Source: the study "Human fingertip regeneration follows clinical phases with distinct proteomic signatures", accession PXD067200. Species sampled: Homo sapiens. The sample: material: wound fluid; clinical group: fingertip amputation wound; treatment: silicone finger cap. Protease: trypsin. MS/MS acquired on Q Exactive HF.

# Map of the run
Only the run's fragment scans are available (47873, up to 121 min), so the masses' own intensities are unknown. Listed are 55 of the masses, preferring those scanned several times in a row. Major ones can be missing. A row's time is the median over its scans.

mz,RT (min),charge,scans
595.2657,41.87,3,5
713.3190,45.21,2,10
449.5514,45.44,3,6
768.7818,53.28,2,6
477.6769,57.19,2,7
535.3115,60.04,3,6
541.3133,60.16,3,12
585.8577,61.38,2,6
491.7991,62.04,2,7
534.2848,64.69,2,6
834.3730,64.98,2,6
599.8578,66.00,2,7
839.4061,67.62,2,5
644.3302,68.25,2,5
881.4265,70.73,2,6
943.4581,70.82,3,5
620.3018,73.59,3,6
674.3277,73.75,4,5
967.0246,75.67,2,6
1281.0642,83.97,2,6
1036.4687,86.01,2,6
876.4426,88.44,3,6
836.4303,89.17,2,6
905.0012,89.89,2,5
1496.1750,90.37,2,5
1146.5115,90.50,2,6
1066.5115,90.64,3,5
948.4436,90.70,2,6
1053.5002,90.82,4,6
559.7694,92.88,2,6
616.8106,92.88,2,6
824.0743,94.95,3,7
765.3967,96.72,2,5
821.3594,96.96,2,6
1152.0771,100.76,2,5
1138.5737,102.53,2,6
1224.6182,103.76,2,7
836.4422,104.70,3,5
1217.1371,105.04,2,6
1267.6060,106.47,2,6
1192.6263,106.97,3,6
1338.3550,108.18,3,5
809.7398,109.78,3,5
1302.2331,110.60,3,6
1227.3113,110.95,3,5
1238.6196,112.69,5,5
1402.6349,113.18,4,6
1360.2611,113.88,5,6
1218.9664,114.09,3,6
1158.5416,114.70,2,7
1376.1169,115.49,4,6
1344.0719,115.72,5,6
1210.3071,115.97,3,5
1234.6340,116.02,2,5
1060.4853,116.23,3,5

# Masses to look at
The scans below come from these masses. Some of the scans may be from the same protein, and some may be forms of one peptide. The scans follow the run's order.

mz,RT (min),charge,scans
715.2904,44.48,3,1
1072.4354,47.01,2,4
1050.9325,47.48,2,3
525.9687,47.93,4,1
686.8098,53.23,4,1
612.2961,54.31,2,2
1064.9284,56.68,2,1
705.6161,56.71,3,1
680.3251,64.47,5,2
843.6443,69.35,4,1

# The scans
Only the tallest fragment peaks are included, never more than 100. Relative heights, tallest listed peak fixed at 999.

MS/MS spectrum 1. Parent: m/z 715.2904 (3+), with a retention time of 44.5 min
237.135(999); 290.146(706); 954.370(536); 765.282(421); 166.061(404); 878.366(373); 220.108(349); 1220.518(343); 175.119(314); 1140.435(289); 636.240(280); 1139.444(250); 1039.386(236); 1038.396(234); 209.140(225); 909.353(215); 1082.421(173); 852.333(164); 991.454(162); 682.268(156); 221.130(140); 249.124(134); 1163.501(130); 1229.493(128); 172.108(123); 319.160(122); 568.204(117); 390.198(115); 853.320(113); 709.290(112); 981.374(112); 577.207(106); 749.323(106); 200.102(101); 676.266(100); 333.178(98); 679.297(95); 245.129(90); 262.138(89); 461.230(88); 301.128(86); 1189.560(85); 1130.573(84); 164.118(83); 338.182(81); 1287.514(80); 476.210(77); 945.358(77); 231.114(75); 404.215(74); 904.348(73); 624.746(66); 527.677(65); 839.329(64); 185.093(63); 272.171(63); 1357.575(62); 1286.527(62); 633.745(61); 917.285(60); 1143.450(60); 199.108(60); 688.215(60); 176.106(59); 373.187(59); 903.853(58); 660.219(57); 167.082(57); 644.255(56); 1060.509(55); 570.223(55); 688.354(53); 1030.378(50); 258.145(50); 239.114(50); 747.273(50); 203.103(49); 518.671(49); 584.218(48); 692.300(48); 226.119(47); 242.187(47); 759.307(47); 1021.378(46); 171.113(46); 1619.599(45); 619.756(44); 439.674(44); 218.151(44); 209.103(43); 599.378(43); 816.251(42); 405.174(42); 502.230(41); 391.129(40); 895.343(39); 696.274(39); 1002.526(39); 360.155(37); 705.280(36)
Proposed peptide: VHTEC(cam)C(cam)H(cam)GDLLEC(cam)ADDR, 0.45; else VHTEC(cam)C(cam)HGD(cam)LLEC(cam)ADDR, 0.30
The site of the modification is ambiguous.
Matched peaks under the best match: 175.12 = y1+, 290.15 = y2+, 405.17 = y3+, 476.21 = y4+, 636.24 = y5+, 765.28 = y6+, 878.37 = y7+, 991.45 = y8+, 1163.50 = y10+, 1357.58 = y11+, 679.30 = y11++, 759.31 = y12++, 839.33 = y13++, 903.85 = y14++, 954.37 = y15++, 682.27 = y16+++, 237.14 = b2+, 338.18 = b3+, 981.37 = b7+, 1038.40 = b8+, 577.21 = b9++, 633.75 = b10++, 747.27 = y6-H2O+, 895.34 = y14-NH3++, 945.36 = y15-H2O++, 568.20 = b9-H2O++, 624.75 = b10-H2O++, 209.14 = a2+, 709.29 = precursor-H2O+++, 239.11 = internal HT, 391.13 = internal TEC(cam), 904.35 = y14++ M+1

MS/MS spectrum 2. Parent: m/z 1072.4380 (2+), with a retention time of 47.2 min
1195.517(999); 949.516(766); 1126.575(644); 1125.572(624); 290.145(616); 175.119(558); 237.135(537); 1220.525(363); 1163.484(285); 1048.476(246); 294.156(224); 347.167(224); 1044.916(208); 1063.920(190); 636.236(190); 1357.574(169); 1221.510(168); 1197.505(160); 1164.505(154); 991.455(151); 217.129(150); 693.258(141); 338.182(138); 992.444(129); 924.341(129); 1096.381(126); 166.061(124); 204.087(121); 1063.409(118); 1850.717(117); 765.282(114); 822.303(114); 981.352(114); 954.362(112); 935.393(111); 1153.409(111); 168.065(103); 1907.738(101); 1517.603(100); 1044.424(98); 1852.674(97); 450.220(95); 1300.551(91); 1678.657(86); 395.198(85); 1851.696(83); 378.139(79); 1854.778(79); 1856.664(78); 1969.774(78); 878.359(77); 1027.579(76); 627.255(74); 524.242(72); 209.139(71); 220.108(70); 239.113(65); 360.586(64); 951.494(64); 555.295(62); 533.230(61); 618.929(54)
Proposed peptide: VHTEC(cam)C(cam)HGDLLEC(cam)AD(cam)DR, 0.55; else VHTEC(cam)C(cam)HGDLLEC(cam)ADD(cam)R, 0.15
The site of the modification is ambiguous.
Matched peaks under the best match: 175.12 = y1+, 290.15 = y2+, 533.23 = y4+, 693.26 = y5+, 822.30 = y6+, 935.39 = y7+, 1048.48 = y8+, 1163.48 = y9+, 1220.53 = y10+, 1357.57 = y11+, 1517.60 = y12+, 1907.74 = y15+, 954.36 = y15++, 237.14 = b2+, 338.18 = b3+, 627.26 = b5+, 924.34 = b7+, 981.35 = b8+, 1096.38 = b9+, 1969.77 = b16+, 209.14 = a2+, 1063.41 = precursor-H2O++, 1063.92 = precursor-NH3++

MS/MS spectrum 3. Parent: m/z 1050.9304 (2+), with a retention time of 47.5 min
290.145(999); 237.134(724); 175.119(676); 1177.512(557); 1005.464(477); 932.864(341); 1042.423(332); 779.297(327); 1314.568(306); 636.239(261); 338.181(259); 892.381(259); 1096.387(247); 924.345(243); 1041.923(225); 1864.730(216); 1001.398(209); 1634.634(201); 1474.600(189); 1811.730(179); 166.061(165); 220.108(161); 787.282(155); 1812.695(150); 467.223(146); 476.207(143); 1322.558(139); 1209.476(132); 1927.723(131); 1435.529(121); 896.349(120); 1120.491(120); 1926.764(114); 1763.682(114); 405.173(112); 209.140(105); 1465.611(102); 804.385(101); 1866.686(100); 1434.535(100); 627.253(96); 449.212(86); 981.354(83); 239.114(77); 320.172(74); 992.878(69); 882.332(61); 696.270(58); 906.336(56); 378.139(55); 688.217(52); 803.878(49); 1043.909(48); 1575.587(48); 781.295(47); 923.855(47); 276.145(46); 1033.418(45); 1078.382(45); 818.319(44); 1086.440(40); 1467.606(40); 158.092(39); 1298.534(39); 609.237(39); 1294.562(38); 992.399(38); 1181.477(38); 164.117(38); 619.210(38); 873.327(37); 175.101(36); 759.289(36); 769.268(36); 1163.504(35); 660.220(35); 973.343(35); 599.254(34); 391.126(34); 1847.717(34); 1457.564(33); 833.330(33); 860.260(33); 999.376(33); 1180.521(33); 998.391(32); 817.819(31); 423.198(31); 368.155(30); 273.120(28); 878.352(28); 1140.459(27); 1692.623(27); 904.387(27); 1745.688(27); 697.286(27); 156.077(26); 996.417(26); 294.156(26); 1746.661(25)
Proposed peptide: VHTEC(cam)C(cam)HGDLLE(me)C(cam)ADDR, 0.90
Matched peaks: 175.12 = y1+, 290.15 = y2+, 405.17 = y3+, 476.21 = y4+, 636.24 = y5+, 779.30 = y6+, 892.38 = y7+, 1005.46 = y8+, 1120.49 = y9+, 1177.51 = y10+, 1314.57 = y11+, 1474.60 = y12+, 1634.63 = y13+, 817.82 = y13++, 1763.68 = y14+, 882.33 = y14++, 1864.73 = y15+, 932.86 = y15++, 1001.40 = y16++, 237.13 = b2+, 338.18 = b3+, 467.22 = b4+, 627.25 = b5+, 787.28 = b6+, 924.35 = b7+, 981.35 = b8+, 1096.39 = b9+, 1209.48 = b10+, 1322.56 = b11+, 1465.61 = b12+, 1811.73 = b15+, 158.09 = y1-NH3+, 273.12 = y2-NH3+, 619.21 = y5-NH3+, 1457.56 = y12-NH3+, 1746.66 = y14-NH3+, 873.33 = y14-H2O++, 923.86 = y15-H2O++, 992.40 = y16-H2O++, 992.88 = y16-NH3++, 320.17 = b3-H2O+, 449.21 = b4-H2O+, 609.24 = b5-H2O+, 769.27 = b6-H2O+, 906.34 = b7-H2O+, 1078.38 = b9-H2O+, 209.14 = a2+, 759.29 = a6+, 896.35 = a7+, 1181.48 = a10+, 1294.56 = a11+, 1041.92 = precursor-H2O++, 1042.42 = precursor-NH3++, 239.11 = internal HT, 368.16 = internal HTE, 391.13 = internal TEC(cam), 423.20 = internal HGDL, 818.32 = y13++ M+1

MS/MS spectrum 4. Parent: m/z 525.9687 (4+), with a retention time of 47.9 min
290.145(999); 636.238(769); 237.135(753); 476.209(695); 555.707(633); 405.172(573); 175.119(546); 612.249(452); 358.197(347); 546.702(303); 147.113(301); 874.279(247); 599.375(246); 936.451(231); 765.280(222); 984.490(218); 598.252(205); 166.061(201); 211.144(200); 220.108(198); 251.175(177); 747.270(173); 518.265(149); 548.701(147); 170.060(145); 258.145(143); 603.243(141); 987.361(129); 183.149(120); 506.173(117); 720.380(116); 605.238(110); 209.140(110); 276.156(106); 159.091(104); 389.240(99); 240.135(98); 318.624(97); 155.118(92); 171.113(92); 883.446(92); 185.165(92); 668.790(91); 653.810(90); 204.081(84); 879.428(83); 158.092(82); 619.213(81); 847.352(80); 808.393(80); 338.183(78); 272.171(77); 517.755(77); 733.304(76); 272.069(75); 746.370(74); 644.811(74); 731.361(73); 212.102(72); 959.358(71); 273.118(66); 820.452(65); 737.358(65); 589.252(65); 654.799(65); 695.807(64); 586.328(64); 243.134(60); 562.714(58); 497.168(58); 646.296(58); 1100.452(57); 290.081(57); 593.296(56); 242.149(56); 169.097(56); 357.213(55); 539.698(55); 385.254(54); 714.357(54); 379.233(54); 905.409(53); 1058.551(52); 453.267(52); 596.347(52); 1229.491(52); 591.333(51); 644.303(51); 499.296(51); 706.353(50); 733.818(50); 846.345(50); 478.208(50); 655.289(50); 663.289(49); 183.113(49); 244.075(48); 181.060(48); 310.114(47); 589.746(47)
Proposed peptide: no confident match

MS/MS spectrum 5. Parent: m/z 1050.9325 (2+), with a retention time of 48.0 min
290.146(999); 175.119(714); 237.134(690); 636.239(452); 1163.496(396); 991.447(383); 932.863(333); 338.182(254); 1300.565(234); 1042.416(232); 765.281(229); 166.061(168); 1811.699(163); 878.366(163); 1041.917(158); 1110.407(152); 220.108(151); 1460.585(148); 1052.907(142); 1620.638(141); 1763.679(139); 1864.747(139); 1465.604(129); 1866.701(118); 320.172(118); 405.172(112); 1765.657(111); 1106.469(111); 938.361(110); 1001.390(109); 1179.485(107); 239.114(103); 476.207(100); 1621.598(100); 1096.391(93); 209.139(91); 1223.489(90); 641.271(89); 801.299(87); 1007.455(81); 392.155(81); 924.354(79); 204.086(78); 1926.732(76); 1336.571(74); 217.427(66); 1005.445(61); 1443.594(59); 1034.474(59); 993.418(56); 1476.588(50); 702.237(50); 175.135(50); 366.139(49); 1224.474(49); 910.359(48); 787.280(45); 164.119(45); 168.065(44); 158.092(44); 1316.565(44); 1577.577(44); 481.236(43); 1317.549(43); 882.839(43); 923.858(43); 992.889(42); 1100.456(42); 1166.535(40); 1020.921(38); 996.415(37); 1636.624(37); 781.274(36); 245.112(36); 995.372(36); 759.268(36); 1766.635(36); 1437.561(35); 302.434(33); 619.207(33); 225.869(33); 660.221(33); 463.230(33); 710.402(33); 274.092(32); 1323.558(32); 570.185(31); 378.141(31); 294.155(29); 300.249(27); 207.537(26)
The same precursor as scan 3. A modification may sit on another residue here, which would move the fragments between the two sites. Shared peaks include that scan's y1+, y2+, y3+, y4+, y5+, y14+, y15++ and y16++.
Proposed peptide: VHTE(me)C(cam)C(cam)HGDLLEC(cam)ADDR, 0.90
Matched peaks: 175.12 = y1+, 290.15 = y2+, 405.17 = y3+, 476.21 = y4+, 636.24 = y5+, 765.28 = y6+, 878.37 = y7+, 991.45 = y8+, 1106.47 = y9+, 1163.50 = y10+, 1300.57 = y11+, 1460.59 = y12+, 1763.68 = y14+, 932.86 = y15++, 1001.39 = y16++, 237.13 = b2+, 338.18 = b3+, 481.24 = b4+, 641.27 = b5+, 801.30 = b6+, 938.36 = b7+, 995.37 = b8+, 1110.41 = b9+, 1223.49 = b10+, 1336.57 = b11+, 1465.60 = b12+, 1811.70 = b15+, 1926.73 = b16+, 158.09 = y1-NH3+, 619.21 = y5-NH3+, 923.86 = y15-H2O++, 924.35 = y15-NH3++, 992.89 = y16-NH3++, 320.17 = b3-H2O+, 463.23 = b4-H2O+, 209.14 = a2+, 910.36 = a7+, 1041.92 = precursor-H2O++, 1042.42 = precursor-NH3++, 239.11 = internal HT, 245.11 = internal TE(me)

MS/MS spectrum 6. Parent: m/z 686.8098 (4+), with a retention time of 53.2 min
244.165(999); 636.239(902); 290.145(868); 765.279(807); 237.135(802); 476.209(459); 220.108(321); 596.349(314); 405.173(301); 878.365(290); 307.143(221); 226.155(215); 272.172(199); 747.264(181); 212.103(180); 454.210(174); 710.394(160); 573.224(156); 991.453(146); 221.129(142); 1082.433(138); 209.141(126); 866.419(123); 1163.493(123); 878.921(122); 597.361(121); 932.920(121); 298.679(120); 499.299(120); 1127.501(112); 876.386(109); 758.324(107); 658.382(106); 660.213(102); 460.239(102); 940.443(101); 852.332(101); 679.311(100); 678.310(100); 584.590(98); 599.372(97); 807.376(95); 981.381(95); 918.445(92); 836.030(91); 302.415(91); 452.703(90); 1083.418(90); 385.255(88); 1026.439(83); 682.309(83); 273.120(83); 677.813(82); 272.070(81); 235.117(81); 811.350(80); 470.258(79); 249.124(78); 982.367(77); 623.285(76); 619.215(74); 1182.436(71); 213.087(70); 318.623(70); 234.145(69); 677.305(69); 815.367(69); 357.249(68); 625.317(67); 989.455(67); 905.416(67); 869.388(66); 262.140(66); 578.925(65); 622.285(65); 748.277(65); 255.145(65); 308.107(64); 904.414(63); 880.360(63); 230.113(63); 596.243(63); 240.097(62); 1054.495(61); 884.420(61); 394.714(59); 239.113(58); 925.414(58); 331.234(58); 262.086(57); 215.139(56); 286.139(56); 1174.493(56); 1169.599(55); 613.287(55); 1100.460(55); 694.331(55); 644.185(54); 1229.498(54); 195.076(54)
Against scan 5, the neutral mass is about 643.36 Da heavier. Recurring here: that scan's y2+, y3+, y4+, y5+, y6+, y7+, y8+ and y10+.
Proposed peptide: VTDLTKVHTEC(cam)C(cam)HGDLLEC(cam)ADDR, 0.90
Matched peaks: 290.15 = y2+, 405.17 = y3+, 476.21 = y4+, 636.24 = y5+, 318.62 = y5++, 765.28 = y6+, 878.37 = y7+, 991.45 = y8+, 1163.49 = y10+, 658.38 = b6+, 273.12 = y2-NH3+, 619.22 = y5-NH3+, 747.26 = y6-H2O+, 811.35 = b14-NH3++, 925.41 = b16-NH3++, 682.31 = precursor-H2O++++, 286.14 = internal GDL

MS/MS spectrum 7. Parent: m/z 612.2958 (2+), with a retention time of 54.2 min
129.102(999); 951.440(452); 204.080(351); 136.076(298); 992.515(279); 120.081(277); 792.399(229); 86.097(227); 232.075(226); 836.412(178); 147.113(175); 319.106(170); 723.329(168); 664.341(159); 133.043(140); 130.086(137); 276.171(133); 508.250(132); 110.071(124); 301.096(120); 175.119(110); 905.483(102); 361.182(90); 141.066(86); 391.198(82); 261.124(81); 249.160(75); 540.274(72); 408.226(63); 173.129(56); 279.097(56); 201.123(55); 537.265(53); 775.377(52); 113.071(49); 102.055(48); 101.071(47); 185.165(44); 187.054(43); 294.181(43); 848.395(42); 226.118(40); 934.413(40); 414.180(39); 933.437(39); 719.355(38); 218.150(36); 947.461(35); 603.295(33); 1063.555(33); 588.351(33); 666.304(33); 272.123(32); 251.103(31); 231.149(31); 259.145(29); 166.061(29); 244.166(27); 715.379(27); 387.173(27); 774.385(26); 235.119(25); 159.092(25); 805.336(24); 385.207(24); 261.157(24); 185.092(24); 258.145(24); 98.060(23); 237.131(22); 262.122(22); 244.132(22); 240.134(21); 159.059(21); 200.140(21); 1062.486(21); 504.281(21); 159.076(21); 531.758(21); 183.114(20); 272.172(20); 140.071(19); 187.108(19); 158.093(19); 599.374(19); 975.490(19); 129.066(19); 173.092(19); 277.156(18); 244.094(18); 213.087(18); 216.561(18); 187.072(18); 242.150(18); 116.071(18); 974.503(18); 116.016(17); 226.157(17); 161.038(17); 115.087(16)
Proposed peptide: C(cam)ASLQK(fo)FGER, 0.45; else C(cam)ASIQK(fo)FGER, 0.45
Mass alone cannot separate the I and L versions.
Matched peaks under the best match: 175.12 = y1+, 361.18 = y3+, 508.25 = y4+, 664.34 = y5+, 792.40 = y6+, 905.48 = y7+, 992.52 = y8+, 1063.56 = y9+, 232.08 = b2+, 319.11 = b3+, 158.09 = y1-NH3+, 774.39 = y6-H2O+, 775.38 = y6-NH3+, 974.50 = y8-H2O+, 975.49 = y8-NH3+, 301.10 = b3-H2O+, 414.18 = b4-H2O+, 133.04 = a1+, 204.08 = a2+, 603.30 = precursor-H2O++, 86.10 = L/I immonium, 101.07 = Q immonium, 102.06 = E immonium, 120.08 = F immonium

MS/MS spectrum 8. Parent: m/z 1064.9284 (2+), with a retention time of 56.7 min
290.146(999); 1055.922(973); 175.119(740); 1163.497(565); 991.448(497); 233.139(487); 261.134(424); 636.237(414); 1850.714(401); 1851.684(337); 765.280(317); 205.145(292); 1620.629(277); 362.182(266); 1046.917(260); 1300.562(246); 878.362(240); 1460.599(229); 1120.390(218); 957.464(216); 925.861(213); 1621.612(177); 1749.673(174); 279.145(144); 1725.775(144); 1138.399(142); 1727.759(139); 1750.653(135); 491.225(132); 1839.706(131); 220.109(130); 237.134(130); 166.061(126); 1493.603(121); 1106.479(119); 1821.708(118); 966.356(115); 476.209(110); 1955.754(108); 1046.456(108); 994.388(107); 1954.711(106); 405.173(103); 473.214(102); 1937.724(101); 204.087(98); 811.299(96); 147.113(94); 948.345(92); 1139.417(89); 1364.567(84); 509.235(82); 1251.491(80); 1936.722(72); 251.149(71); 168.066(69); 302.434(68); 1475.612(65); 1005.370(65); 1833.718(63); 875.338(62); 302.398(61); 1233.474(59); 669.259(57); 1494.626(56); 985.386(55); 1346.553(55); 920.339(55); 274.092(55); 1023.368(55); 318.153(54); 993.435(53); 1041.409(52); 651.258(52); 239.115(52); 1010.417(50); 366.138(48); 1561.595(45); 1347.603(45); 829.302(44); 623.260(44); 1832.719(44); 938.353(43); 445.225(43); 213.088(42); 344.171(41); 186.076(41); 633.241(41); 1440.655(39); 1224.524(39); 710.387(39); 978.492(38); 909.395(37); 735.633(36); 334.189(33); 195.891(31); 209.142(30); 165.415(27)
Against scan 5, this peptide measures about 27.99 Da heavier. Shared peaks include scan 5's y5+, y6+, y7+, y8+, y9+, y10+, y11+ and y12+. Moved by the same mass: scan 5's b4+ to 509.24, b5+ to 669.26, b6+ to 829.30, b7+ to 966.36, b8+ to 1023.37.
Proposed peptide: (ac)-VHTEC(cam)C(cam)HGDLLEC(cam)ADDR, 0.85
Matched peaks: 175.12 = y1+, 290.15 = y2+, 405.17 = y3+, 476.21 = y4+, 636.24 = y5+, 765.28 = y6+, 878.36 = y7+, 991.45 = y8+, 1106.48 = y9+, 1163.50 = y10+, 1300.56 = y11+, 1460.60 = y12+, 1620.63 = y13+, 1749.67 = y14+, 875.34 = y14++, 1850.71 = y15+, 925.86 = y15++, 994.39 = y16++, 279.15 = b2+, 509.24 = b4+, 669.26 = b5+, 829.30 = b6+, 966.36 = b7+, 1023.37 = b8+, 1138.40 = b9+, 1251.49 = b10+, 1364.57 = b11+, 1493.60 = b12+, 1839.71 = b15+, 1954.71 = b16+, 1832.72 = y15-H2O+, 985.39 = y16-H2O++, 261.13 = b2-H2O+, 362.18 = b3-H2O+, 491.23 = b4-H2O+, 651.26 = b5-H2O+, 811.30 = b6-H2O+, 948.35 = b7-H2O+, 1005.37 = b8-H2O+, 1120.39 = b9-H2O+, 1233.47 = b10-H2O+, 1346.55 = b11-H2O+, 1475.61 = b12-H2O+, 1821.71 = b15-H2O+, 1936.72 = b16-H2O+, 251.15 = a2+, 1055.92 = precursor-H2O++, 239.12 = internal HT, 1833.72 = y15-H2O+ M+1, 1937.72 = b16-H2O+ M+1

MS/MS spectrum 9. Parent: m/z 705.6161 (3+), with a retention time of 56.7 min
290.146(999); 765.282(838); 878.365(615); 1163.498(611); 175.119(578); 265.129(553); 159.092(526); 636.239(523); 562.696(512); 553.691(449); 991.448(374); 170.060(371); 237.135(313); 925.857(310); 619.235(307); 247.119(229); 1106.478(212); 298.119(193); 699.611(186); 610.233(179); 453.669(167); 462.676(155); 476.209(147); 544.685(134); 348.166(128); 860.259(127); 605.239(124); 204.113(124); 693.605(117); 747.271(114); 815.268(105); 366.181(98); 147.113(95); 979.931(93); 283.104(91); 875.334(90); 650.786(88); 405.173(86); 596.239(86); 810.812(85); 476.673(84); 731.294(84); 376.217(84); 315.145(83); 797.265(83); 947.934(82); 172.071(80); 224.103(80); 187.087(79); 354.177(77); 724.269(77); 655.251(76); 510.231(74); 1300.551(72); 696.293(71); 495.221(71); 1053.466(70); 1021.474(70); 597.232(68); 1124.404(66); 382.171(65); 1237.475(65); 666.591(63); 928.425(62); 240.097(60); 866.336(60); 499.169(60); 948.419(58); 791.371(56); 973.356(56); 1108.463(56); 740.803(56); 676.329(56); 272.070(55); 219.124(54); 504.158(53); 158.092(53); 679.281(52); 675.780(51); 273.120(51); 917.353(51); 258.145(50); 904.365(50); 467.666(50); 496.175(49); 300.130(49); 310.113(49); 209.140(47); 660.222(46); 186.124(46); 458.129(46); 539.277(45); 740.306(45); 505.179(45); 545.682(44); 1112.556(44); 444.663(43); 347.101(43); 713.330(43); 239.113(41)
Relative to scan 5, this peptide measures about 13.98 Da heavier. The peaks in common include that scan's y4+, y5+, y6+, y7+, y8+, y9+, y10+ and y11+. Moved by the same mass: that scan's b4+ to 495.22, b5+ to 655.25, b10+ to 1237.48.
Proposed peptide: (fo)-VHTEC(cam)C(cam)HGDLLEC(cam)ADDR, 0.85
Matched peaks: 175.12 = y1+, 290.15 = y2+, 405.17 = y3+, 476.21 = y4+, 636.24 = y5+, 765.28 = y6+, 878.37 = y7+, 991.45 = y8+, 1106.48 = y9+, 1163.50 = y10+, 1300.55 = y11+, 650.79 = y11++, 810.81 = y13++, 875.33 = y14++, 925.86 = y15++, 265.13 = b2+, 366.18 = b3+, 495.22 = b4+, 655.25 = b5+, 476.67 = b7++, 505.18 = b8++, 562.70 = b9++, 1237.48 = b10+, 619.24 = b10++, 675.78 = b11++, 740.31 = b12++, 158.09 = y1-NH3+, 273.12 = y2-NH3+, 310.11 = y5-NH3++, 747.27 = y6-H2O+, 866.34 = y14-H2O++, 917.35 = y15-NH3++, 247.12 = b2-H2O+, 348.17 = b3-H2O+, 797.27 = b6-H2O+, 467.67 = b7-H2O++, 496.18 = b8-H2O++, 553.69 = b9-H2O++, 610.23 = b10-H2O++, 731.29 = b12-H2O++, 237.14 = a2+, 699.61 = precursor-H2O+++, 239.11 = internal HT, 347.10 = internal C(cam)AD, 458.13 = internal C(cam)C(cam)H, 740.80 = b12++ M+1

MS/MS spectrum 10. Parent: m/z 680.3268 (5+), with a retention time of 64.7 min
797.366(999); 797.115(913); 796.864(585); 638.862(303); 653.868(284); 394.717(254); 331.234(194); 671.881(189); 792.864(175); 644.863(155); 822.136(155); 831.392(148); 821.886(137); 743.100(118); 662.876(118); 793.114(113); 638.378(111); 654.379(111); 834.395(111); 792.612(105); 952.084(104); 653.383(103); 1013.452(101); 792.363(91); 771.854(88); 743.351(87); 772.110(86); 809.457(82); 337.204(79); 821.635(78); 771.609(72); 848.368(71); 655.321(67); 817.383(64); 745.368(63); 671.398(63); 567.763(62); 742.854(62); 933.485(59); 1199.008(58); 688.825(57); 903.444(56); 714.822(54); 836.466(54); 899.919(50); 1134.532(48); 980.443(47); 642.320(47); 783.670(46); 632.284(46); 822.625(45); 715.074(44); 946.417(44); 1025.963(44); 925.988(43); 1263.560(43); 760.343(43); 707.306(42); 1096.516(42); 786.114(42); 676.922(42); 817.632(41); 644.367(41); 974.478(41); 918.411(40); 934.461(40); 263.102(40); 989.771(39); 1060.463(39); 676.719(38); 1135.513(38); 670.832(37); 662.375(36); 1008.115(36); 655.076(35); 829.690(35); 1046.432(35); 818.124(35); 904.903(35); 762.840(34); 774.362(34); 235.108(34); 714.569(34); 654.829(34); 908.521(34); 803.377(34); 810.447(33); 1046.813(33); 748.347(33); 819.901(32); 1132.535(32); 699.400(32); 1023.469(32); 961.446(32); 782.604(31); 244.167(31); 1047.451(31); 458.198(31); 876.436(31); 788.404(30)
Proposed peptide: (ac)-LVTDLTKVHTEC(cam)C(cam)HGDLLEC(cam)ADDRADLAK, 0.15; else LVTDLTK(ac)VHTEC(cam)C(cam)HGDLLEC(cam)ADDRADLAK, 0.15
The site of the modification is ambiguous.
Matched peaks under the best match: 331.23 = y3+, 337.20 = y6++, 394.72 = y7++, 903.44 = y8+, 974.48 = y9+, 567.76 = y10++, 1263.56 = y11+, 632.28 = y11++, 688.83 = y12++, 745.37 = y13++, 831.39 = y15++, 899.92 = y16++, 783.67 = y20+++, 1132.54 = b19++, 946.42 = b16-NH3++, 676.72 = precursor-H2O^5, 676.92 = precursor-NH3^5

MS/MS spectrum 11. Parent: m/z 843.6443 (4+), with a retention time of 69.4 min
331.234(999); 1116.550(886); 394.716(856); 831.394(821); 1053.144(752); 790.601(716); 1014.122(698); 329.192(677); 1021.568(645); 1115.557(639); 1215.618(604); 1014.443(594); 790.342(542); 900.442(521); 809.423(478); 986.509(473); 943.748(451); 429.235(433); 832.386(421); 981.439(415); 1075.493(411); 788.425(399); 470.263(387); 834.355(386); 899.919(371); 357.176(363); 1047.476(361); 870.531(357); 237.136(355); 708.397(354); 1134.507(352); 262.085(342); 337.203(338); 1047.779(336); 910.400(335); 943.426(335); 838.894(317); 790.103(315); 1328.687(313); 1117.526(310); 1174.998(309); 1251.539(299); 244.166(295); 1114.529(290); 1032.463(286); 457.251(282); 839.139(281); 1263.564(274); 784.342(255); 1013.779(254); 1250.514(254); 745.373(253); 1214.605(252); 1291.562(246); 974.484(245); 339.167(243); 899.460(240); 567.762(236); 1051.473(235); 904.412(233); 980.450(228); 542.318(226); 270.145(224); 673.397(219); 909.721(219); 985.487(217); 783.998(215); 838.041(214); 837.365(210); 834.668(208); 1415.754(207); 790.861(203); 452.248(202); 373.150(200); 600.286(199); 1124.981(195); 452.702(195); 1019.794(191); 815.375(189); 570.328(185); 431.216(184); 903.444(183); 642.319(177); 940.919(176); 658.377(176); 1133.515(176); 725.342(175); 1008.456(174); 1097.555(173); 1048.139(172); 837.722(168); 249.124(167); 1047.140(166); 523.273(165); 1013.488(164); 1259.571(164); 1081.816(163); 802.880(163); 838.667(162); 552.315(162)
Proposed peptide: LVTDLTKVH(ox)TEC(cam)C(cam)HGDLLEC(cam)ADDRADLAK, 0.85
Matched peaks: 331.23 = y3+, 673.40 = y6+, 337.20 = y6++, 788.43 = y7+, 394.72 = y7++, 903.44 = y8+, 974.48 = y9+, 1134.51 = y10+, 567.76 = y10++, 1263.56 = y11+, 745.37 = y13++, 802.88 = y14++, 831.39 = y15++, 899.92 = y16++, 600.29 = y16+++, 1175.00 = y20++, 1251.54 = y21++, 910.40 = y23+++, 815.38 = y28++++, 429.24 = b4+, 542.32 = b5+, 870.53 = b8+, 1014.44 = b26+++, 839.14 = precursor-H2O++++, 431.22 = internal TDLT

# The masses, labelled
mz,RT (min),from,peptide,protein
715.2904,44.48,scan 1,VHTEC(cam)C(cam)H(cam)GDLLEC(cam)ADDR (only a guess),"ALB, if the peptide is right"
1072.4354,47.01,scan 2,VHTEC(cam)C(cam)HGDLLEC(cam)AD(cam)DR (uncertain),"ALB, if the peptide is right"
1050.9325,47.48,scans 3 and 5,VHTE(me)C(cam)C(cam)HGDLLEC(cam)ADDR,ALB
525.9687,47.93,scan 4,not assigned,-
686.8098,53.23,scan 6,VTDLTKVHTEC(cam)C(cam)HGDLLEC(cam)ADDR,ALB
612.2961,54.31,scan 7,C(cam)ASLQK(fo)FGER (I or L uncertain),ALB
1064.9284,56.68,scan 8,(ac)-VHTEC(cam)C(cam)HGDLLEC(cam)ADDR,ALB
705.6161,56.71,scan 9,(fo)-VHTEC(cam)C(cam)HGDLLEC(cam)ADDR,ALB
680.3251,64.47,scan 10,(ac)-LVTDLTKVHTEC(cam)C(cam)HGDLLEC(cam)ADDRADLAK (only a guess),"ALB, if the peptide is right"
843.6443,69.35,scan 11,LVTDLTKVH(ox)TEC(cam)C(cam)HGDLLEC(cam)ADDRADLAK,ALB

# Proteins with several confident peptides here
- Scans 3, 5, 6, 7, 8, 9 and 11: 4 peptides of Albumin (ALB, P02768). These scans cover residues 224-233 and 258-286 of its 609 residues. Scans 1, 2 and 10 may belong here too.